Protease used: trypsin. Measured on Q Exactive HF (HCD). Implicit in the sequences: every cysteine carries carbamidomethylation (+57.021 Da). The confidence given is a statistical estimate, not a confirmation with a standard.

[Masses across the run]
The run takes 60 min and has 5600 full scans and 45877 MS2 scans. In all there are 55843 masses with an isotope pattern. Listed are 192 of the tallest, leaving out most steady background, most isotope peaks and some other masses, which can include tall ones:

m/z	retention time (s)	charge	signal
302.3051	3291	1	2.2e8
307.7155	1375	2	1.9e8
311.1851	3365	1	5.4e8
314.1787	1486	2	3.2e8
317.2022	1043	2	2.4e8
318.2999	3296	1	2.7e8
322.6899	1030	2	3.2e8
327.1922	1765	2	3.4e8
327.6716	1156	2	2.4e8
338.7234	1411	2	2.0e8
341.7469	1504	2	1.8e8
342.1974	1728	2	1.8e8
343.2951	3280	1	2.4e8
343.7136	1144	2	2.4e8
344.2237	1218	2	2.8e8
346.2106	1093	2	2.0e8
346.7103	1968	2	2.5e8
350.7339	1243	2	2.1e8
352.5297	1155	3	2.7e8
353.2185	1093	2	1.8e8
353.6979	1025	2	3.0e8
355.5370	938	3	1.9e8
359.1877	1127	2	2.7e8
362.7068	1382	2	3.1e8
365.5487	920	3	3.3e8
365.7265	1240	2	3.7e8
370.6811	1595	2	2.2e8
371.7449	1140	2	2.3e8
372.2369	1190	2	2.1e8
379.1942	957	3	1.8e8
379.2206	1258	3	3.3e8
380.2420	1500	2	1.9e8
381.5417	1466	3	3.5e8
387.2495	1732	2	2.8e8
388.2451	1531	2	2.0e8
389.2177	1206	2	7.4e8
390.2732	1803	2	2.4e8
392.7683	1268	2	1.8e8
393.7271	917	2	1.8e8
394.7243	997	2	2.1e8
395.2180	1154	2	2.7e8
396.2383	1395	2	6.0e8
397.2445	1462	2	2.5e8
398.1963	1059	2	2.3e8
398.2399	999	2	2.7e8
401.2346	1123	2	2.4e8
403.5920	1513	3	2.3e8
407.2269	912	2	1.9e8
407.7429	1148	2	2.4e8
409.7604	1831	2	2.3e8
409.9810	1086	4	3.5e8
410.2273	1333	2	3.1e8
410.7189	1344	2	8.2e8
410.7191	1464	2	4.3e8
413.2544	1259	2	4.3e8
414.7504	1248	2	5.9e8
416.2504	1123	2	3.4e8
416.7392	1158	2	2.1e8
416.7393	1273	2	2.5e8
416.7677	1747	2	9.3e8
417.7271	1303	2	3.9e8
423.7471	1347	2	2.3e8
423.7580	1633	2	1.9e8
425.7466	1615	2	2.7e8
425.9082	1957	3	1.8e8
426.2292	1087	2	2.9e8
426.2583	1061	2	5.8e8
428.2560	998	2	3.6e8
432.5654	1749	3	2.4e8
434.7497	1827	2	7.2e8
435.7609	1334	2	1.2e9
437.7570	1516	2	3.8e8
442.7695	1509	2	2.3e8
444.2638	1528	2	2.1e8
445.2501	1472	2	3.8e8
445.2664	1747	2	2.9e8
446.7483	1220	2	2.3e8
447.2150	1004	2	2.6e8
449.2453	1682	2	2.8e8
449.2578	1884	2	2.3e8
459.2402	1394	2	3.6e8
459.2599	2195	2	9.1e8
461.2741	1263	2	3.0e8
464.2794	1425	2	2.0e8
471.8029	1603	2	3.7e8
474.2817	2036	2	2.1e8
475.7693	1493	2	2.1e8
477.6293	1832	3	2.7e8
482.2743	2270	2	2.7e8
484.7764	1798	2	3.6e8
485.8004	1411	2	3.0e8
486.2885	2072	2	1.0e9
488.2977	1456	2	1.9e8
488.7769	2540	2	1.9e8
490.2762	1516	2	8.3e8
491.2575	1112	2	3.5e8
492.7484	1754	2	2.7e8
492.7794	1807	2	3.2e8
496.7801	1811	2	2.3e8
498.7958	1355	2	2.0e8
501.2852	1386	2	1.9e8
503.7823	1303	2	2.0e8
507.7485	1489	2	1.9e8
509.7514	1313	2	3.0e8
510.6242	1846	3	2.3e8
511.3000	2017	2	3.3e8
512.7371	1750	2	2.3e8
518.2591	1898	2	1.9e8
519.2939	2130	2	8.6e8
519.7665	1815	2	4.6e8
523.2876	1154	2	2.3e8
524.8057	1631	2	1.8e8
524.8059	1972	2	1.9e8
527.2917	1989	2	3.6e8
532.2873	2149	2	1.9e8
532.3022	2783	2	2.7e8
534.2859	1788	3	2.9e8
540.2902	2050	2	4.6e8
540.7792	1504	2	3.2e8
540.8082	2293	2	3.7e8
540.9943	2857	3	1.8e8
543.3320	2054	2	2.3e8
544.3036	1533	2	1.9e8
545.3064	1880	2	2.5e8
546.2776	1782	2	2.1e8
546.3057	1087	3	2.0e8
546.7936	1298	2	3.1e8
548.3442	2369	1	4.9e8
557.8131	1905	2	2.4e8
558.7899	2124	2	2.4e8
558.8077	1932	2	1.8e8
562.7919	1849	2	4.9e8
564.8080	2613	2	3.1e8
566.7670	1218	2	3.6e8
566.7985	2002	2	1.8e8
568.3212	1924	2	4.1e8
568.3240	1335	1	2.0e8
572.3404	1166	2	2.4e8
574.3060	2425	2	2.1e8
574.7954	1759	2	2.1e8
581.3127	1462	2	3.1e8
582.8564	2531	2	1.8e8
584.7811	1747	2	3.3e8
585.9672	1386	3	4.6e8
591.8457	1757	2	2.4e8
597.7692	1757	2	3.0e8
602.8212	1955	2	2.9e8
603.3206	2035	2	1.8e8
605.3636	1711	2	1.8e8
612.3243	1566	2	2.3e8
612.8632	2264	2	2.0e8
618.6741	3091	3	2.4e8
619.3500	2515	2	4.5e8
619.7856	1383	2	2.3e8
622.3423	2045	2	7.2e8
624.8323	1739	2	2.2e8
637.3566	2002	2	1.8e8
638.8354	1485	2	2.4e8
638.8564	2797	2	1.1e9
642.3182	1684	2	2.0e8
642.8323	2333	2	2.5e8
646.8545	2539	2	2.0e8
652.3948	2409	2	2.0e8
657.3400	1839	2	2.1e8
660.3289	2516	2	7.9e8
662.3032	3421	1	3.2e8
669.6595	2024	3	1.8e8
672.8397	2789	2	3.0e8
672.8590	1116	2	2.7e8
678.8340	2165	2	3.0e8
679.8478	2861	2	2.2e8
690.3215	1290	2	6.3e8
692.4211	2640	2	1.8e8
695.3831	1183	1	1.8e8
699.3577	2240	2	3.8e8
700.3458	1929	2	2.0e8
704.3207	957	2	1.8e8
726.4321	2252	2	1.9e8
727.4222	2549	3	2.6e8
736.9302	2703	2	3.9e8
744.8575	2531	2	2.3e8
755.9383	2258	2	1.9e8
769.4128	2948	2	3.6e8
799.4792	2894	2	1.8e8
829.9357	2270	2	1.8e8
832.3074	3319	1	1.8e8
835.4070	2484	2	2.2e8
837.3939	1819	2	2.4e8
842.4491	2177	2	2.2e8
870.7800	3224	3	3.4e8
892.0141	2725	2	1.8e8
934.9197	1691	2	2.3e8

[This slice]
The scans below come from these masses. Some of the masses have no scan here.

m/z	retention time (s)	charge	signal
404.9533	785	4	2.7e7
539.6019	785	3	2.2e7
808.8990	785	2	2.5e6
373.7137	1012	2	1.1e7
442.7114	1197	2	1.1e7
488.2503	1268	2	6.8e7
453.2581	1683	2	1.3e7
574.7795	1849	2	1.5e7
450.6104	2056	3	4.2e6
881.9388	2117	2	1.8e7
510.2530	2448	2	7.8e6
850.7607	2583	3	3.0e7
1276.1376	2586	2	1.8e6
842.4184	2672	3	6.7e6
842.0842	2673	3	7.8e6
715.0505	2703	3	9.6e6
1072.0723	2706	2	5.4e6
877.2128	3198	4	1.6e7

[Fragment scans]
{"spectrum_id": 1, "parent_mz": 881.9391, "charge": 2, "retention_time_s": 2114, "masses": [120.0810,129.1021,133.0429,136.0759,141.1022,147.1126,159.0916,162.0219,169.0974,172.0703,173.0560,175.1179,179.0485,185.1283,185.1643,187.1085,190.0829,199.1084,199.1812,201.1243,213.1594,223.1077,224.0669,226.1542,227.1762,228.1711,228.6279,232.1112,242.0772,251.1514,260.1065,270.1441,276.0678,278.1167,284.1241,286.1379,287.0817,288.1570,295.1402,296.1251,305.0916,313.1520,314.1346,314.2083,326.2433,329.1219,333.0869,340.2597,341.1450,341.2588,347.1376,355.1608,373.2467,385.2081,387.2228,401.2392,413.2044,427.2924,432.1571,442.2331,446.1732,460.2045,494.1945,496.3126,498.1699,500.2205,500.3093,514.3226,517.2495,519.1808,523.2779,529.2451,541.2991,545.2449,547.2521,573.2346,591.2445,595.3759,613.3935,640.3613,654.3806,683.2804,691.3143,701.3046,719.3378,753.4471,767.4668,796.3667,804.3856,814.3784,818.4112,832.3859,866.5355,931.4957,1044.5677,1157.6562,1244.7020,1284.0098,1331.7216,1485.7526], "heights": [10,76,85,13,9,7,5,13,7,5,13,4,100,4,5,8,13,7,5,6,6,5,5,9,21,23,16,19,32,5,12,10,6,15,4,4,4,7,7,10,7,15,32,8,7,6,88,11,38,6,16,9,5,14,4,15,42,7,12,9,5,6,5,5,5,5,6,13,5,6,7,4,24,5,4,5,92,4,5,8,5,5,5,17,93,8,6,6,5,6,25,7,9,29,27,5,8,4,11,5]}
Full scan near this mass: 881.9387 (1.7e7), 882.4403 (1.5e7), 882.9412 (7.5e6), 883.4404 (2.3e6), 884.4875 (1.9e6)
Leading candidate: GDCVSSLILVKPTDVC
Match confidence: confident
Ion assignments: 133.0429: imm. C(cam), 173.0560: b_2, 179.0485: y_1, 260.1065: y_2-H2O, 270.1441: internal SSL-H2O, 278.1167: y_2, 288.1570: internal SSL, 296.1251: internal PTD-H2O, 305.0916: a_3, 314.1346: internal PTD, 314.2083: internal SLI, 326.2433: internal ILV, 333.0869: b_3, 340.2597: internal LIL, 347.1376: internal CVS, 387.2228: internal VSSL, 401.2392: internal SSLI, 413.2044: internal PTDV, 427.2924: internal SLIL, 432.1571: b_4, 442.2331: internal KPTD, 494.1945: y_4, 519.1808: b_5, 573.2346: y_5-H2O, 591.2445: y_5, 701.3046: b_7-H2O, 719.3378: y_6, 814.3784: b_8-H2O, 818.4112: y_7, 832.3859: b_8, 931.4957: y_8, 1044.5677: y_9, 1157.6562: y_10, 1244.7020: y_11, 1331.7216: y_12, 1485.7526: b_14

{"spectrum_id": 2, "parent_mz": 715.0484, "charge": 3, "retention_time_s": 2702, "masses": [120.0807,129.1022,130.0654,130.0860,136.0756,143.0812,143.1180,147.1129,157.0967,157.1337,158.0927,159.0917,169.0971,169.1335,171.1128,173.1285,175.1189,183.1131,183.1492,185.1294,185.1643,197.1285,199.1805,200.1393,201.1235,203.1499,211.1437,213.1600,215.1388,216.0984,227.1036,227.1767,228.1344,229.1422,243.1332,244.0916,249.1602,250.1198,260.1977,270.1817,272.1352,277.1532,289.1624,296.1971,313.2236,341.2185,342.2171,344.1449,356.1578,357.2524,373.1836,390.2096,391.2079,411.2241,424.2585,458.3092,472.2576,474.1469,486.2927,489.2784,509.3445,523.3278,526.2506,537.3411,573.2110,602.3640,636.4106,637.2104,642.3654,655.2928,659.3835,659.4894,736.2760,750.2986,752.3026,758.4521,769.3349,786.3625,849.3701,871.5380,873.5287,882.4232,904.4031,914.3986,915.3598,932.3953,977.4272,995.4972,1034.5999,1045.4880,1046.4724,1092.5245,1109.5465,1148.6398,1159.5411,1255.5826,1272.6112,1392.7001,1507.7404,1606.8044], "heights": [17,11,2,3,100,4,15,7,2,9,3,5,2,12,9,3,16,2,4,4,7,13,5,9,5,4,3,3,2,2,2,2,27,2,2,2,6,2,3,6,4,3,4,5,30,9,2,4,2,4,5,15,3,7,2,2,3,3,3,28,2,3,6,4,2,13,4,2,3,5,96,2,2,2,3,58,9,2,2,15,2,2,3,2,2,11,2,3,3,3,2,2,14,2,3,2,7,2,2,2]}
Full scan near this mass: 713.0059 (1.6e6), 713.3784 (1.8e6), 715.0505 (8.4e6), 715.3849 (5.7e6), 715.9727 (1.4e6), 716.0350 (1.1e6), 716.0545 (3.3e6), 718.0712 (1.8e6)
Leading candidate: IGGIPVVDDENYLVGIVTNR
Match confidence: confident
Ion assignments: 129.1022: internal VG-CO, 136.0756: imm. Y, 143.1180: a_2, 157.0967: internal VG, 158.0927: y_1-NH3, 169.1335: internal PV-CO, 171.1128: b_2, 173.1285: internal VT-CO, 175.1189: y_1, 183.1131: internal VT-H2O, 183.1492: internal IP-CO, 185.1643: internal LV-CO, 197.1285: internal PV, 200.1393: a_3, 201.1235: internal VT, 211.1437: internal IP, 213.1600: internal LV, 216.0984: internal TN, 228.1344: b_3, 244.0916: internal EN, 249.1602: internal YL-CO, 270.1817: internal LVG, 272.1352: y_2-NH3, 277.1532: internal YL, 289.1624: y_2, 296.1971: internal PVV, 313.2236: a_4, 341.2185: b_4, 373.1836: y_3-NH3, 390.2096: y_3, 411.2241: internal PVVD, 474.1469: internal DDEN, 489.2784: y_4, 509.3445: a_6, 526.2506: internal PVVDD, 537.3411: b_6, 602.3640: y_5, 636.4106: b_7, 655.2928: internal PVVDDE, 659.3835: y_6, 758.4521: y_7, 871.5380: y_8, 995.4972: b_10, 1034.5999: y_9, 1092.5245: b_11-NH3, 1109.5465: b_11, 1148.6398: y_10, 1255.5826: b_12-NH3, 1272.6112: b_12, 1392.7001: y_12, 1507.7404: y_13, 1606.8044: y_14

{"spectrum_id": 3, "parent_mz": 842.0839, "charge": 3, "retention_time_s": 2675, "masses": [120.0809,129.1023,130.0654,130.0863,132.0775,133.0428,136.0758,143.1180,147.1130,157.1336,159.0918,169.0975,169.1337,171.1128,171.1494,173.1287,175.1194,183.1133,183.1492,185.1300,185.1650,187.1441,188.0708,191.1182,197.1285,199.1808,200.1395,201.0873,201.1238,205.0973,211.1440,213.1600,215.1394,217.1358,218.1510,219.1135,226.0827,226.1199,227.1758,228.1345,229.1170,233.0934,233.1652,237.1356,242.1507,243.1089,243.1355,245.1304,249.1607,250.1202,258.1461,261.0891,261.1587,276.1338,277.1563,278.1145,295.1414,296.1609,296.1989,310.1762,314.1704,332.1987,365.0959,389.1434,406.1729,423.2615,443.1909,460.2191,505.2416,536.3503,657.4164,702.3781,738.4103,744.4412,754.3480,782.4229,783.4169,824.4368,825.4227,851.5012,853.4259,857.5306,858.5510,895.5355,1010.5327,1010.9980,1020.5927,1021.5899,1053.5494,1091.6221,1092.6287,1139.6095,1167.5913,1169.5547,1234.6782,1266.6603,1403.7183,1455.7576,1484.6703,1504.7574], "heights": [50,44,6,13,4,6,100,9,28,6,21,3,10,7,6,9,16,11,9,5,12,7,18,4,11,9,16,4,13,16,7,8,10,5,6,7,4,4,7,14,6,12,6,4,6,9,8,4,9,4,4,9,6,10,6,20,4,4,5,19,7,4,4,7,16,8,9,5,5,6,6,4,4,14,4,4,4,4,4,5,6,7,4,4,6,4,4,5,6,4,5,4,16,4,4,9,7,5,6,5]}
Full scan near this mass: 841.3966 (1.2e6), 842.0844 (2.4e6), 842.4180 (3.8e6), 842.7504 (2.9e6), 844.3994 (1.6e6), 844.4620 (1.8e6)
Leading candidate: YNQVIDTWTHVNSDLSDILYK
Match confidence: confident
Ion assignments: 129.1023: y_1-H2O, 130.0863: y_1-NH3, 136.0758: imm. Y, 147.1130: y_1, 159.0918: imm. W, 250.1202: a_2, 261.0891: b_2-NH3, 278.1145: b_2, 310.1762: y_2, 389.1434: b_3-NH3, 406.1729: b_3, 423.2615: y_3, 505.2416: b_4, 536.3503: y_4, 738.4103: y_6, 1053.5494: y_9, 1167.5913: y_10, 1266.6603: y_11, 1403.7183: y_12, 1504.7574: y_13

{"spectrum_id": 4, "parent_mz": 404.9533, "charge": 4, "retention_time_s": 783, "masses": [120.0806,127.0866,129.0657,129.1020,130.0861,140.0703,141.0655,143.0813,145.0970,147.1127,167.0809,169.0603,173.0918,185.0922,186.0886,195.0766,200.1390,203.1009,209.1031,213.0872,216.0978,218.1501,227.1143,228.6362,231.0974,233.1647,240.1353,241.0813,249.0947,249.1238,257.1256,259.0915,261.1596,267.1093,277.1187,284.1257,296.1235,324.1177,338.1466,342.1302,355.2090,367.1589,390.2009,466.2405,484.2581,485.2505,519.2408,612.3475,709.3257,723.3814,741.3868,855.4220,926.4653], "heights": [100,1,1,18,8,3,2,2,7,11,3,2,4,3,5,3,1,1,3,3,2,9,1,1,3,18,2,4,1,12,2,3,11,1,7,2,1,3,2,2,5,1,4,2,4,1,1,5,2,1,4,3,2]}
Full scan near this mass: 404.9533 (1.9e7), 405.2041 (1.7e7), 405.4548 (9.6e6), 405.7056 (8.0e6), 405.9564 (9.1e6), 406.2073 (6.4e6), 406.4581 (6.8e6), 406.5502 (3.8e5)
Leading candidate: IFEETAANEKEHAK
Match confidence: confident
Ion assignments: 120.0806: imm. F, 129.1020: y_1-H2O, 130.0861: y_1-NH3, 143.0813: internal AA, 145.0970: internal TA-CO, 147.1127: y_1, 173.0918: internal TA, 186.0886: internal AN, 200.1390: y_2-H2O, 203.1009: internal ET-CO, 209.1031: internal HA, 213.0872: internal ET-H2O, 218.1501: y_2, 231.0974: internal ET, 233.1647: a_2, 241.0813: internal EE-H2O, 249.1238: internal FE-CO, 257.1256: internal AAN, 259.0915: internal EE, 261.1596: b_2, 267.1093: internal EH, 277.1187: internal FE, 338.1466: internal EHA, 355.2090: y_3, 390.2009: b_3, 466.2405: y_4-H2O, 484.2581: y_4, 519.2408: b_4, 612.3475: y_5, 723.3814: y_6-H2O, 741.3868: y_6, 855.4220: y_7, 926.4653: y_8

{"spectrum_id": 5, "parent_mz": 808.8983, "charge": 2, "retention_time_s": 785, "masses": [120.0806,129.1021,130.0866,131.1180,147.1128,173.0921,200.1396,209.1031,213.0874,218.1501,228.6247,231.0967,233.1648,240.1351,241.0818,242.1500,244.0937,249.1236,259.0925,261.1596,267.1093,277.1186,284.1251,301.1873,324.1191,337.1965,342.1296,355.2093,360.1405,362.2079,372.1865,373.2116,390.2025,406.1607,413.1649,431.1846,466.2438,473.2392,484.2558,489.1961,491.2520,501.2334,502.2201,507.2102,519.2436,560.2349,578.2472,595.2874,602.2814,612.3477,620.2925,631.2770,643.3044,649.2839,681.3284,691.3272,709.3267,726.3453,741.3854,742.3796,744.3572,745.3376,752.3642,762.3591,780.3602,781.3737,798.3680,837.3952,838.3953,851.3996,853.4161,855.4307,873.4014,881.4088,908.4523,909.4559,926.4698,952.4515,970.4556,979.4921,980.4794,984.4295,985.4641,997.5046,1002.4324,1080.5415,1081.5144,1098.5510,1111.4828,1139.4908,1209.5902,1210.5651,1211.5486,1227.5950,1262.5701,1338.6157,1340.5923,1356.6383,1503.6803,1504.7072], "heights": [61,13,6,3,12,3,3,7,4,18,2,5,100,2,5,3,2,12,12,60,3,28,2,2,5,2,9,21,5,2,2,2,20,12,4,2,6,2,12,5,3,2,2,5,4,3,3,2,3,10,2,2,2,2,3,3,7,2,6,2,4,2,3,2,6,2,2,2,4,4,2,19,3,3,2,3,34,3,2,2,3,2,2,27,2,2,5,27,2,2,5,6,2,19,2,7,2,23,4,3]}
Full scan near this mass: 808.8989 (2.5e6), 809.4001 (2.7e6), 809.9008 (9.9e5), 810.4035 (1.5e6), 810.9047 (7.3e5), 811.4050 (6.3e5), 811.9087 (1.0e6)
Same neutral mass as scan 4, in a different charge state and at about the same time. The peaks in common include that scan's y_1, y_2, y_3, y_4, y_5, y_6, y_7 and y_8.
Leading candidate: IFEETAANEKEHAK
Match confidence: confident
Ion assignments: 120.0806: imm. F, 129.1021: y_1-H2O, 130.0866: y_1-NH3, 147.1128: y_1, 173.0921: internal TA, 200.1396: y_2-H2O, 209.1031: internal HA, 213.0874: internal ET-H2O, 218.1501: y_2, 231.0967: internal ET, 233.1648: a_2, 241.0818: internal EE-H2O, 244.0937: internal NE, 249.1236: internal FE-CO, 259.0925: internal EE, 261.1596: b_2, 267.1093: internal EH, 277.1186: internal FE, 337.1965: y_3-H2O, 342.1296: internal EET-H2O, 355.2093: y_3, 360.1405: internal EET, 362.2079: a_3, 372.1865: b_3-H2O, 390.2025: b_3, 406.1607: internal FEE, 466.2438: y_4-H2O, 484.2558: y_4, 491.2520: a_4, 501.2334: b_4-H2O, 507.2102: internal FEET, 519.2436: b_4, 602.2814: b_5-H2O, 612.3477: y_5, 620.2925: b_5, 691.3272: b_6, 741.3854: y_6, 744.3572: b_7-H2O, 752.3642: y_13++, 762.3591: b_7, 838.3953: y_7-NH3, 855.4307: y_7, 908.4523: y_8-H2O, 926.4698: y_8, 979.4921: y_9-H2O, 980.4794: y_9-NH3, 997.5046: y_9, 1080.5415: y_10-H2O, 1081.5144: y_10-NH3, 1098.5510: y_10, 1209.5902: y_11-H2O, 1210.5651: y_11-NH3, 1227.5950: y_11, 1338.6157: y_12-H2O, 1356.6383: y_12

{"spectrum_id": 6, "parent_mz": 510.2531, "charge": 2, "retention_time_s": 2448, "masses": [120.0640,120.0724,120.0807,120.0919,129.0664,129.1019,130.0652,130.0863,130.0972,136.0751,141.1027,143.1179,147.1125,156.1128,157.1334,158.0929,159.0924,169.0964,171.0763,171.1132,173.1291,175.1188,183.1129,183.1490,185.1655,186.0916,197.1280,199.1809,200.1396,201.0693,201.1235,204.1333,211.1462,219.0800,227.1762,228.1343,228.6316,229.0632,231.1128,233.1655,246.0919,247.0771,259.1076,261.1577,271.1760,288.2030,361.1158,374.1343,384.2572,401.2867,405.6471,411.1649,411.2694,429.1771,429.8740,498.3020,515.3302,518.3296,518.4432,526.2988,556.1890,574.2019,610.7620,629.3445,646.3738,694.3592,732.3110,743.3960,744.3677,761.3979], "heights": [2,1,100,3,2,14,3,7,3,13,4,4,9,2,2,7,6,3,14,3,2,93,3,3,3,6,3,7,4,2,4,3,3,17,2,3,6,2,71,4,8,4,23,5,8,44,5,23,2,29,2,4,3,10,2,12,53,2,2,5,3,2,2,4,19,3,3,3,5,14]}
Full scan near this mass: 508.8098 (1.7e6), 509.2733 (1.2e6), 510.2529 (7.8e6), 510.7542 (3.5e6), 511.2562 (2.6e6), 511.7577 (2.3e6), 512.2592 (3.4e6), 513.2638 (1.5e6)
Leading candidate: [-17.0265]-QFDMNLIR
Match confidence: confident
Ion assignments: 120.0807: imm. F, 158.0929: y_1-NH3, 175.1188: y_1, 199.1809: internal LI-CO, 200.1396: internal NL-CO, 219.0800: internal DM-CO, 227.1762: internal LI, 228.1343: internal NL, 231.1128: a_2, 246.0919: internal MN, 247.0771: internal DM, 259.1076: b_2, 271.1760: y_2-NH3, 288.2030: y_2, 361.1158: internal DMN, 374.1343: b_3, 384.2572: y_3-NH3, 401.2867: y_3, 498.3020: y_4-NH3, 515.3302: y_4, 629.3445: y_5-NH3, 646.3738: y_5, 744.3677: y_6-NH3, 761.3979: y_6

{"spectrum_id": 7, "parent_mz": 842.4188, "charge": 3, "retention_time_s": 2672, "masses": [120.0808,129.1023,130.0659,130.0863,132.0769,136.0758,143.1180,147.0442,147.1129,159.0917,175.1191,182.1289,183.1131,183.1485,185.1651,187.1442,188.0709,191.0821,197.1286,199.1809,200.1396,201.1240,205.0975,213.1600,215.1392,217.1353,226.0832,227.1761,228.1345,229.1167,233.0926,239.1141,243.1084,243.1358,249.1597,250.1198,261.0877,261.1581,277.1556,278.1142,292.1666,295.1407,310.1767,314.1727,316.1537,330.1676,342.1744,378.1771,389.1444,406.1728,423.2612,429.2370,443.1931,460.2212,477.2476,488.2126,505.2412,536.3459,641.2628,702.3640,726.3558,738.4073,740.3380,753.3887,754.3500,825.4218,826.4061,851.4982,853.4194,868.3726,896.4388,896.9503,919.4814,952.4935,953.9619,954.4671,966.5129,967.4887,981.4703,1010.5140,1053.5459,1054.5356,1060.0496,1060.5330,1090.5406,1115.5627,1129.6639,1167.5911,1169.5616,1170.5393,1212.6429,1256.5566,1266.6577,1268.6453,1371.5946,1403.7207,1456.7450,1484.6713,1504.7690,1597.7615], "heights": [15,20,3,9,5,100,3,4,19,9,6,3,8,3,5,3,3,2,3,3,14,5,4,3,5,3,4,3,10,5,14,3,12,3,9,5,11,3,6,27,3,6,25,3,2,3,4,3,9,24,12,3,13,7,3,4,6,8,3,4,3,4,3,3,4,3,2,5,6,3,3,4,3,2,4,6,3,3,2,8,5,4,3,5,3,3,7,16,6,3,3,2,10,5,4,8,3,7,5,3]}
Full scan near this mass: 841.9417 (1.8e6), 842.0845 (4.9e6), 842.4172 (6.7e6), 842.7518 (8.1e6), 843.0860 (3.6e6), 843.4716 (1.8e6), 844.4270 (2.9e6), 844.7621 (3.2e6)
Leading candidate: YNQVIDTWTHVNSDLSDILYK at M+1
Match confidence: confident
Ion assignments: 129.1023: y_1-H2O, 130.0863: y_1-NH3, 136.0758: imm. Y, 147.1129: y_1, 159.0917: imm. W, 183.1131: internal LS-H2O, 185.1651: internal VI-CO, 199.1809: internal IL-CO, 200.1396: internal QV-CO, 201.1240: internal LS, 213.1600: internal VI, 227.1761: internal IL, 228.1345: internal QV, 229.1167: internal ID, 239.1141: internal TH, 243.1084: internal NQ, 249.1597: internal LY-CO, 250.1198: a_2, 261.0877: b_2-NH3, 277.1556: internal LY, 278.1142: b_2, 292.1666: y_2-H2O, 310.1767: y_2, 316.1537: internal SDL, 330.1676: internal IDT, 378.1771: a_3, 389.1444: b_3-NH3, 406.1728: b_3, 423.2612: y_3, 429.2370: internal VIDT, 477.2476: a_4, 488.2126: b_4-NH3, 505.2412: b_4, 536.3459: y_4, 702.3640: y_12++, 738.4073: y_6, 953.9619: y_16++, 954.4671: y_16++ isotope, 966.5129: y_8, 1010.5140: y_17++, 1053.5459: y_9, 1060.0496: y_18++, 1115.5627: y_19-NH3++, 1167.5911: y_10, 1266.6577: y_11, 1403.7207: y_12, 1504.7690: y_13

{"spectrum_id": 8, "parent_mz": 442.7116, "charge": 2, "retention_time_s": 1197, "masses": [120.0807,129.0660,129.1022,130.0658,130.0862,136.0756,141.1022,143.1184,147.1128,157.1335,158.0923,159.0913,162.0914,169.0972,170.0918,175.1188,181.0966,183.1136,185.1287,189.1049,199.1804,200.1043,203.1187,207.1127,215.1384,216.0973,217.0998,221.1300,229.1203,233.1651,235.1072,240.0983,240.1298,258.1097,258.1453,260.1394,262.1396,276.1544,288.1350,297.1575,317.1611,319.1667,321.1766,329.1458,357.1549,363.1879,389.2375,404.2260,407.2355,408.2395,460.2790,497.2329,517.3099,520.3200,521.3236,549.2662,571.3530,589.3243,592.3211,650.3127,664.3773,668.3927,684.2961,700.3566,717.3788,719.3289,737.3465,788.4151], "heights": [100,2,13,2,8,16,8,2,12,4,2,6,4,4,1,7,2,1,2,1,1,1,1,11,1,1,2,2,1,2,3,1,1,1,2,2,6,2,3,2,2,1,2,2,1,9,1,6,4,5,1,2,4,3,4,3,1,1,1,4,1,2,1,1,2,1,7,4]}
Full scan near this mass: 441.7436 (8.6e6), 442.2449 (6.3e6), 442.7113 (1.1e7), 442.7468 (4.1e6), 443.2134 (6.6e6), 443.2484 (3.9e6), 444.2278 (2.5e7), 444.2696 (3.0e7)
Leading candidate: FSTWTDK
Match confidence: confident
Ion assignments: 120.0807: imm. F, 129.1022: y_1-H2O, 130.0862: y_1-NH3, 147.1128: y_1, 159.0913: imm. W, 207.1127: a_2, 217.0998: b_2-H2O, 235.1072: b_2, 260.1394: internal TW-CO, 262.1396: y_2, 288.1350: internal TW, 363.1879: y_3, 549.2662: y_4, 650.3127: y_5, 719.3289: y_6-H2O, 737.3465: y_6

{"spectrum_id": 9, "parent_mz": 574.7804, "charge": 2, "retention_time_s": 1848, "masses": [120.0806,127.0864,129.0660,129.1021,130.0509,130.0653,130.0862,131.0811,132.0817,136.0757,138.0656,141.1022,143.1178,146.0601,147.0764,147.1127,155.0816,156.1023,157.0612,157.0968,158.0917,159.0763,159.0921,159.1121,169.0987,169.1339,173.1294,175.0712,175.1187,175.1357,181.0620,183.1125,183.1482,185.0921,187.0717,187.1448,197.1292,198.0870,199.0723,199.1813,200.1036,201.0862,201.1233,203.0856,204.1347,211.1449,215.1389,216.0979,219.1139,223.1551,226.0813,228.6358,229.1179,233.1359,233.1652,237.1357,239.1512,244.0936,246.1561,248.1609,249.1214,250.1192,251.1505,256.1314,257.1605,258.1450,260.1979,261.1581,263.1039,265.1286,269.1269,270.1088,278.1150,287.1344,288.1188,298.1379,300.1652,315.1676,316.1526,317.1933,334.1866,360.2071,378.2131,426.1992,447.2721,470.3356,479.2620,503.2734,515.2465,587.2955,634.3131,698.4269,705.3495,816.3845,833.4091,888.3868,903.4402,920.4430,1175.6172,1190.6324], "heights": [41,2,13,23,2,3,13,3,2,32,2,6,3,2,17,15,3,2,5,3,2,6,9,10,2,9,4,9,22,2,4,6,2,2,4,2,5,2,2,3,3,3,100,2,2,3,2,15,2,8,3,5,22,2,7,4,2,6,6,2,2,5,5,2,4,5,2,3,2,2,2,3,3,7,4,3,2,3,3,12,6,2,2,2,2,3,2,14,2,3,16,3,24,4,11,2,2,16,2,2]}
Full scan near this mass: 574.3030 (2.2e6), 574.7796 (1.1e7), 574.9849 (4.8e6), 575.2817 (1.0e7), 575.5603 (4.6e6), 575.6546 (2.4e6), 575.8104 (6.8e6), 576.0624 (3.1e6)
Leading candidate: DLSQAMWAAR
Match confidence: confident
Ion assignments: 158.0917: y_1-NH3, 159.0921: imm. W, 175.1187: y_1, 201.1233: a_2, 229.1179: b_2, 246.1561: y_2, 269.1269: internal SQA-H2O, 287.1344: internal SQA, 298.1379: b_3-H2O, 300.1652: y_3-NH3, 316.1526: b_3, 317.1933: y_3, 426.1992: b_4-H2O, 503.2734: y_4, 515.2465: b_5, 634.3131: y_5, 705.3495: y_6, 816.3845: y_7-NH3, 833.4091: y_7, 920.4430: y_8

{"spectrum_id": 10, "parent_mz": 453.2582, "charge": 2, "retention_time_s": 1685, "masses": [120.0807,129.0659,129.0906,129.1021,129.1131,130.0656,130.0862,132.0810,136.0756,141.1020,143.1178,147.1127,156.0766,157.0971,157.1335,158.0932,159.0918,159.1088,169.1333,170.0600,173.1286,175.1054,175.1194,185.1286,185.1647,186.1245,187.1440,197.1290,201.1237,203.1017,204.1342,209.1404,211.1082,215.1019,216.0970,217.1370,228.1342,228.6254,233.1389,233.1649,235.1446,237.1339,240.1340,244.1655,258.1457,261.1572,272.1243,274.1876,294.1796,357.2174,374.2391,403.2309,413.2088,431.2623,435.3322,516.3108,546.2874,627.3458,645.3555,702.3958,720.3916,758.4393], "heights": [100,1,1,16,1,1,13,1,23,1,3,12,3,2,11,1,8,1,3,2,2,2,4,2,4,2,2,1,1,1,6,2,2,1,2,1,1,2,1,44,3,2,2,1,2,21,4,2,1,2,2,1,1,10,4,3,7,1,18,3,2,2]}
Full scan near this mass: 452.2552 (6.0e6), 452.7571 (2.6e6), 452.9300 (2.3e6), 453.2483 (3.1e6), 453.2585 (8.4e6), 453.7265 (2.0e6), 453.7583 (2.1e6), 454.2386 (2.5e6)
Leading candidate: FIVDGNLK
Match confidence: confident
Ion assignments: 120.0807: imm. F, 129.1021: y_1-H2O, 130.0862: y_1-NH3, 147.1127: y_1, 215.1019: internal VD, 228.1342: internal NL, 233.1649: a_2, 261.1572: b_2, 272.1243: internal VDG, 374.2391: y_3, 431.2623: y_4, 546.2874: y_5, 627.3458: y_6-H2O, 645.3555: y_6, 758.4393: y_7

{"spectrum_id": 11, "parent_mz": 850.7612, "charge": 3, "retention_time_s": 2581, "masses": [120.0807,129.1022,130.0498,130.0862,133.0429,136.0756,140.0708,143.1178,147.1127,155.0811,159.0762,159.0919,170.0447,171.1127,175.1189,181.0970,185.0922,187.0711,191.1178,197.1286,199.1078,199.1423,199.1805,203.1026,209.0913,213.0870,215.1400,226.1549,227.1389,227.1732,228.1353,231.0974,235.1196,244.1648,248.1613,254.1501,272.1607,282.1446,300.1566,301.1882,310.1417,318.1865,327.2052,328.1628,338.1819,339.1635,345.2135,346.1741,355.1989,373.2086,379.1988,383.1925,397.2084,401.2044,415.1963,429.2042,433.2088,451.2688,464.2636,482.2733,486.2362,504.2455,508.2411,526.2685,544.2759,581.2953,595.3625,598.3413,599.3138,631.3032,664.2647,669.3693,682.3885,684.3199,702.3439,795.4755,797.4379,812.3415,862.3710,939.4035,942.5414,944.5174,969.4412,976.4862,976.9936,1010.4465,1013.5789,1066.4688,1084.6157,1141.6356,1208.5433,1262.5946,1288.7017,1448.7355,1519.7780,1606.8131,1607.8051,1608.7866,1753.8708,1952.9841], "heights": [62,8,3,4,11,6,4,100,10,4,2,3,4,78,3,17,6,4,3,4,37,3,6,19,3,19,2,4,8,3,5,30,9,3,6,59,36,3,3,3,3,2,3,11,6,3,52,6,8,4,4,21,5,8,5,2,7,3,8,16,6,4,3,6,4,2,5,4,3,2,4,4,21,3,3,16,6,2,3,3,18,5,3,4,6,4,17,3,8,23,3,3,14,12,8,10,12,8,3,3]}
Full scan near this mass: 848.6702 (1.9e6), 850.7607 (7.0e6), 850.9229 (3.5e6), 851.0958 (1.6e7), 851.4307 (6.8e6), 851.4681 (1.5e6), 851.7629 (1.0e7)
Leading candidate: GITEPTPTFSACFGAAFLSLHPTK
Match confidence: confident
Ion assignments: 120.0807: imm. F, 129.1022: y_1-H2O, 130.0862: y_1-NH3, 133.0429: imm. C(cam), 143.1178: a_2, 147.1127: y_1, 159.0762: internal SA, 171.1127: b_2, 181.0970: internal PT-H2O, 197.1286: internal IT-H2O, 199.1078: internal PT, 203.1026: internal TE-CO, 213.0870: internal TE-H2O, 215.1400: internal IT, 231.0974: internal TE, 235.1196: internal HP, 244.1648: a_3, 248.1613: y_2, 254.1501: b_3-H2O, 272.1607: b_3, 282.1446: internal TPT-H2O, 300.1566: internal TPT, 327.2052: y_3-H2O, 338.1819: internal SLH, 345.2135: y_3, 346.1741: internal PTF, 373.2086: a_4, 383.1925: b_4-H2O, 397.2084: internal PTPT, 401.2044: b_4, 433.2088: internal PTFS, 451.2688: internal LSLH, 464.2636: y_4-H2O, 482.2733: y_4, 504.2455: internal PTFSA, 544.2759: internal PTPTF, 581.2953: b_6-H2O, 595.3625: y_5, 682.3885: y_6, 795.4755: y_7, 942.5414: y_8, 976.4862: y_18++, 976.9936: y_18++ isotope, 1013.5789: y_9, 1084.6157: y_10, 1141.6356: y_11, 1288.7017: y_12, 1448.7355: y_13, 1519.7780: y_14, 1606.8131: y_15, 1607.8051: y_15 isotope, 1753.8708: y_16

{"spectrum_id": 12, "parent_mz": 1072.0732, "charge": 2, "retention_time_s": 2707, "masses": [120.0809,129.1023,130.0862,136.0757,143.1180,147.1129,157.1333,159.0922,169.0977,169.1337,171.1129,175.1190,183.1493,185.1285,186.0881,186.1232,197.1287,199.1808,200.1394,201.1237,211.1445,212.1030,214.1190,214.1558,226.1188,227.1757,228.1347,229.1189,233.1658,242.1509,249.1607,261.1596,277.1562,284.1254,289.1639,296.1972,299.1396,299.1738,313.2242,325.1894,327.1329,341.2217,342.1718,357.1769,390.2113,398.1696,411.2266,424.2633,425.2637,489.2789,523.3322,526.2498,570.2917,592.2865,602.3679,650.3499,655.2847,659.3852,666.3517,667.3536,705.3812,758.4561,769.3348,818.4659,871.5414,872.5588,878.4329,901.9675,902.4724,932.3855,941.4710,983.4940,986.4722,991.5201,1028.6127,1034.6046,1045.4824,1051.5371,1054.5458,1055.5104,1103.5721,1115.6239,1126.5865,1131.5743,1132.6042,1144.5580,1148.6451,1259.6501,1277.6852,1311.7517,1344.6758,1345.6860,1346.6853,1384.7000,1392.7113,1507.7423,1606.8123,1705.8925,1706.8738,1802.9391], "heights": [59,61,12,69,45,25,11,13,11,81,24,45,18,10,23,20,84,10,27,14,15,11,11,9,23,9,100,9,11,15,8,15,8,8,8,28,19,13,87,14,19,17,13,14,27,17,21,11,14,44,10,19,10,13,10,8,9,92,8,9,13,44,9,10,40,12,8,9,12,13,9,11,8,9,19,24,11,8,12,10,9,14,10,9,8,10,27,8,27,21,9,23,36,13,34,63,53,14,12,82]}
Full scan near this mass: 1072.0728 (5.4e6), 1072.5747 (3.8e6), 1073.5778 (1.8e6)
The same neutral mass as scan 2, in a different charge state and at about the same time. Recurring here: scan 2's y_6, y_7, y_8, y_9, y_10, y_12, y_13 and y_14.
Leading candidate: IGGIPVVDDENYLVGIVTNR
Match confidence: confident
Ion assignments: 136.0757: imm. Y, 143.1180: a_2, 169.1337: internal PV-CO, 171.1129: b_2, 175.1190: y_1, 183.1493: internal IP-CO, 197.1287: internal PV, 200.1394: a_3, 201.1237: internal VT, 211.1445: internal IP, 228.1347: b_3, 249.1607: internal YL-CO, 277.1562: internal YL, 289.1639: y_2, 296.1972: internal PVV, 313.2242: a_4, 325.1894: internal GGIP, 341.2217: b_4, 390.2113: y_3, 411.2266: internal PVVD, 489.2789: y_4, 526.2498: internal PVVDD, 602.3679: y_5, 659.3852: y_6, 758.4561: y_7, 871.5414: y_8, 901.9675: y_16++, 902.4724: y_16++ isotope, 1034.6046: y_9, 1148.6451: y_10, 1277.6852: y_11, 1392.7113: y_12, 1507.7423: y_13, 1606.8123: y_14, 1705.8925: y_15, 1802.9391: y_16

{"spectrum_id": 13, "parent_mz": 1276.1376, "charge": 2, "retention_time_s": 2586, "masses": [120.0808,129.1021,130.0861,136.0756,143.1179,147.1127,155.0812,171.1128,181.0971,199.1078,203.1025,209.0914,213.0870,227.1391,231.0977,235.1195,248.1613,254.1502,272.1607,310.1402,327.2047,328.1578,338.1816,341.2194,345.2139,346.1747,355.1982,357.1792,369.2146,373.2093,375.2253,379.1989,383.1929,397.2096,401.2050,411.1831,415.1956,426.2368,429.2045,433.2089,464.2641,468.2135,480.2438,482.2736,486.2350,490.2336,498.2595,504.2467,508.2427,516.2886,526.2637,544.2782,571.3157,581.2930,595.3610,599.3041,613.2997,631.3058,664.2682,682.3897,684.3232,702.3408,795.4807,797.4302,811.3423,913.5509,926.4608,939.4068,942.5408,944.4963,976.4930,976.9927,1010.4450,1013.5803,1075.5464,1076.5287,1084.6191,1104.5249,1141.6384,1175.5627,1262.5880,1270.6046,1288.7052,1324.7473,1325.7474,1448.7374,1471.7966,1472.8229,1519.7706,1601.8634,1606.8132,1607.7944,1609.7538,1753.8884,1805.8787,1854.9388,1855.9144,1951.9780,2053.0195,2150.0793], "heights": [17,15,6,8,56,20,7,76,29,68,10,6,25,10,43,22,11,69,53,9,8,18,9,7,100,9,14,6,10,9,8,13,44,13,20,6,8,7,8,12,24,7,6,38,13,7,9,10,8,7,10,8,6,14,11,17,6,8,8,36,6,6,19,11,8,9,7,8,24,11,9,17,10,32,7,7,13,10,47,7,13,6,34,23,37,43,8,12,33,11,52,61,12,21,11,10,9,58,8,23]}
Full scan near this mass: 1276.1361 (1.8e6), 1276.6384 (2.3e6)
Leading candidate: GITEPTPTFSACFGAAFLSLHPTK at M+1
Match confidence: confident
Ion assignments: 120.0808: imm. F, 129.1021: y_1-H2O, 130.0861: y_1-NH3, 143.1179: a_2, 147.1127: y_1, 171.1128: b_2, 181.0971: internal PT-H2O, 199.1078: internal PT, 203.1025: internal TE-CO, 213.0870: internal TE-H2O, 231.0977: internal TE, 235.1195: internal HP, 248.1613: y_2, 254.1502: b_3-H2O, 272.1607: b_3, 327.2047: y_3-H2O, 338.1816: internal SLH, 345.2139: y_3, 346.1747: internal PTF, 373.2093: a_4, 383.1929: b_4-H2O, 397.2096: internal PTPT, 401.2050: b_4, 433.2089: internal PTFS, 464.2641: y_4-H2O, 480.2438: b_5-H2O, 482.2736: y_4, 498.2595: b_5, 504.2467: internal PTFSA, 544.2782: internal PTPTF, 581.2930: b_6-H2O, 595.3610: y_5, 599.3041: b_6, 631.3058: internal PTPTFS, 682.3897: y_6, 795.4807: y_7, 926.4608: b_9-H2O, 942.5408: y_8, 976.4930: y_18++, 976.9927: y_18++ isotope, 1013.5803: y_9, 1075.5464: y_20++, 1084.6191: y_10, 1141.6384: y_11, 1262.5880: b_12, 1288.7052: y_12, 1448.7374: y_13, 1519.7706: y_14, 1606.8132: y_15, 1753.8884: y_16, 1854.9388: y_17, 1951.9780: y_18, 2053.0195: y_19, 2150.0793: y_20

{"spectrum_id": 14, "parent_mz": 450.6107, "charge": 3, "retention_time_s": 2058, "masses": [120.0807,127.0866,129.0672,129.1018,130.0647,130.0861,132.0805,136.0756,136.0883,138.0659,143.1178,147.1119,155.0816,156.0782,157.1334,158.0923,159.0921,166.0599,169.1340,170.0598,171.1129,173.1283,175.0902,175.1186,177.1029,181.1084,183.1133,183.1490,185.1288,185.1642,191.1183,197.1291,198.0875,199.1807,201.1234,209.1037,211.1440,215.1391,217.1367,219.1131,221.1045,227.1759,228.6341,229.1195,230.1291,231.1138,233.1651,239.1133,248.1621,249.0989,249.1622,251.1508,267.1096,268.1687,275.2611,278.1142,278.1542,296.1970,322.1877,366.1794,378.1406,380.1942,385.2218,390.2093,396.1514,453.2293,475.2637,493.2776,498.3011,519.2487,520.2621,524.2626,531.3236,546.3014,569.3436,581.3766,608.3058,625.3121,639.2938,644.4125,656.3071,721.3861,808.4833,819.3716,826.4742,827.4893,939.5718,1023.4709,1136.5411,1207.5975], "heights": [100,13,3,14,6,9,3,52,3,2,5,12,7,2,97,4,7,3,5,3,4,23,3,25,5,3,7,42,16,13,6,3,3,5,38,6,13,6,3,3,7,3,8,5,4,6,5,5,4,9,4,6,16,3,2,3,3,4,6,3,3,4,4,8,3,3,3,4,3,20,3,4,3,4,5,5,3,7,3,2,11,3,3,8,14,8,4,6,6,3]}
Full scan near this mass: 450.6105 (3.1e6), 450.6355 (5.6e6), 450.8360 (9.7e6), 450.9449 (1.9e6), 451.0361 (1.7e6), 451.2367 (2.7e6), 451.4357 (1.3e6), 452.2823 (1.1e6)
Leading candidate: ISLPIGSLALHTK
Match confidence: confident
Ion assignments: 129.1018: y_1-H2O, 130.0861: y_1-NH3, 147.1119: y_1, 173.1283: a_2, 183.1133: b_2-H2O, 201.1234: b_2, 248.1621: y_2, 296.1970: b_3-H2O, 385.2218: y_3, 498.3011: y_4, 569.3436: y_5, 581.3766: b_6, 808.4833: y_8-H2O, 826.4742: y_8, 939.5718: y_9

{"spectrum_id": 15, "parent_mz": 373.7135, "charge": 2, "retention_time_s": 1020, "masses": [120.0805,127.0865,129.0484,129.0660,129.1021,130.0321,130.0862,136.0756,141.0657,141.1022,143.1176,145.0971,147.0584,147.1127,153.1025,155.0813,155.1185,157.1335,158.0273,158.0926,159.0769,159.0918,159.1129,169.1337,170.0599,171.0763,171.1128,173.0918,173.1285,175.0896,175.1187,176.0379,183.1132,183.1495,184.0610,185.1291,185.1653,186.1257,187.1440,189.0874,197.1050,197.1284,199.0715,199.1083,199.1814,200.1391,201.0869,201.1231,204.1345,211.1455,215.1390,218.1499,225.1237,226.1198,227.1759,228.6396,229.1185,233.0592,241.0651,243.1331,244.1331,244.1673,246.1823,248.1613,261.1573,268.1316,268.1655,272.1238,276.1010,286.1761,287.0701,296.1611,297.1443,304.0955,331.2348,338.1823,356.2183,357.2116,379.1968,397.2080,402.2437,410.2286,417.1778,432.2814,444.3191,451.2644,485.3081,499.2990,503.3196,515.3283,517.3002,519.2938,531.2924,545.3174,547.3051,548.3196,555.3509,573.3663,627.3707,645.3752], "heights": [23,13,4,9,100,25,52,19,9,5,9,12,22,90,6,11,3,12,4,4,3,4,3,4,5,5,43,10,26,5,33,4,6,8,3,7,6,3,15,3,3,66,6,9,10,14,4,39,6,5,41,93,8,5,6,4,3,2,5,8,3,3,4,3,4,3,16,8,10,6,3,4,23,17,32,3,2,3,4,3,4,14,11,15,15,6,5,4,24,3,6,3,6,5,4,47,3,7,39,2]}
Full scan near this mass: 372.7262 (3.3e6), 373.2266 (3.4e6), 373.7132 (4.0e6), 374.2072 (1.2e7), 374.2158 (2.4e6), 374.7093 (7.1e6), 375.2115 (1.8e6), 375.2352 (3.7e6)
Leading candidate: no confident match

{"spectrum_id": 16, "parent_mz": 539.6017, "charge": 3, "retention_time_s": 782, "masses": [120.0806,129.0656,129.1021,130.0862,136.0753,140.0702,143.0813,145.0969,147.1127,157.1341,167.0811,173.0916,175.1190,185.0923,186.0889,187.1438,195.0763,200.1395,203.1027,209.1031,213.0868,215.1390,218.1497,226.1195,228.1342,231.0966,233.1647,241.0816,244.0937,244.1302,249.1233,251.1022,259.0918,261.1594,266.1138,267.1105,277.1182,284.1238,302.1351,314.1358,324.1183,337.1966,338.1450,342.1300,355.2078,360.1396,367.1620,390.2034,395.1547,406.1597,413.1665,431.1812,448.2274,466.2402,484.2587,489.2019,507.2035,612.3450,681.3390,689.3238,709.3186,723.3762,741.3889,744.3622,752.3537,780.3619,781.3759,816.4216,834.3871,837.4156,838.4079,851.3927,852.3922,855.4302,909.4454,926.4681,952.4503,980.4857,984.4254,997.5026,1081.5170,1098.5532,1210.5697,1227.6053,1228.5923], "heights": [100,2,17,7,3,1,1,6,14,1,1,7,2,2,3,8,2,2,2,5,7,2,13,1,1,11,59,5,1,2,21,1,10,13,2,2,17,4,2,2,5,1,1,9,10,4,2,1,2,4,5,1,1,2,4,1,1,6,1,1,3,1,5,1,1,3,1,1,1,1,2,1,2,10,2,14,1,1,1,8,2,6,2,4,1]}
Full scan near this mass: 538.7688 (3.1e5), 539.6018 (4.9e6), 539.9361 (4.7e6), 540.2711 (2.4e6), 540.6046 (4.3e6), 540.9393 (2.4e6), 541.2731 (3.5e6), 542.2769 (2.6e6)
The same neutral mass as scan 4, in a different charge state and at about the same time. Recurring here: scan 4's b_3, y_1, y_2, y_3, y_5, y_6, y_7 and y_8.
Leading candidate: IFEETAANEKEHAK
Match confidence: confident
Ion assignments: 120.0806: imm. F, 129.1021: y_1-H2O, 130.0862: y_1-NH3, 143.0813: internal AA, 145.0969: internal TA-CO, 147.1127: y_1, 173.0916: internal TA, 186.0889: internal AN, 200.1395: y_2-H2O, 203.1027: internal ET-CO, 209.1031: internal HA, 213.0868: internal ET-H2O, 218.1497: y_2, 226.1195: internal TAA-H2O, 231.0966: internal ET, 233.1647: a_2, 241.0816: internal EE-H2O, 244.0937: internal NE, 244.1302: internal TAA, 249.1233: internal FE-CO, 259.0918: internal EE, 261.1594: b_2, 267.1105: internal EH, 277.1182: internal FE, 284.1238: internal ETA-H2O, 302.1351: internal ETA, 337.1966: y_3-H2O, 338.1450: internal EHA, 342.1300: internal EET-H2O, 355.2078: y_3, 360.1396: internal EET, 390.2034: b_3, 406.1597: internal FEE, 466.2402: y_4-H2O, 612.3450: y_5, 723.3762: y_6-H2O, 741.3889: y_6, 744.3622: b_7-H2O, 752.3537: y_13++, 837.4156: y_7-H2O, 838.4079: y_7-NH3, 855.4302: y_7, 909.4454: y_8-NH3, 926.4681: y_8, 980.4857: y_9-NH3, 997.5026: y_9, 1081.5170: y_10-NH3, 1098.5532: y_10, 1210.5697: y_11-NH3, 1227.6053: y_11

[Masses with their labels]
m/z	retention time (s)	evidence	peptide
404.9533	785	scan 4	IFEETAANEKEHAK
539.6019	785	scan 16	IFEETAANEKEHAK
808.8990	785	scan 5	IFEETAANEKEHAK
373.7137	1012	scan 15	unknown
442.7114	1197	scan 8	FSTWTDK
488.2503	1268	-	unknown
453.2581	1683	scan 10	FIVDGNLK
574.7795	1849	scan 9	DLSQAMWAAR
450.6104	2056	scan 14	ISLPIGSLALHTK
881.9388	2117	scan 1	GDCVSSLILVKPTDVC
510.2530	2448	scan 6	[-17.0265]-QFDMNLIR
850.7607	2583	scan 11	GITEPTPTFSACFGAAFLSLHPTK
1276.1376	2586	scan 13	GITEPTPTFSACFGAAFLSLHPTK at M+1
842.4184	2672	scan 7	YNQVIDTWTHVNSDLSDILYK at M+1
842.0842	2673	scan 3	YNQVIDTWTHVNSDLSDILYK
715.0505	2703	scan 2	IGGIPVVDDENYLVGIVTNR
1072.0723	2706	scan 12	IGGIPVVDDENYLVGIVTNR
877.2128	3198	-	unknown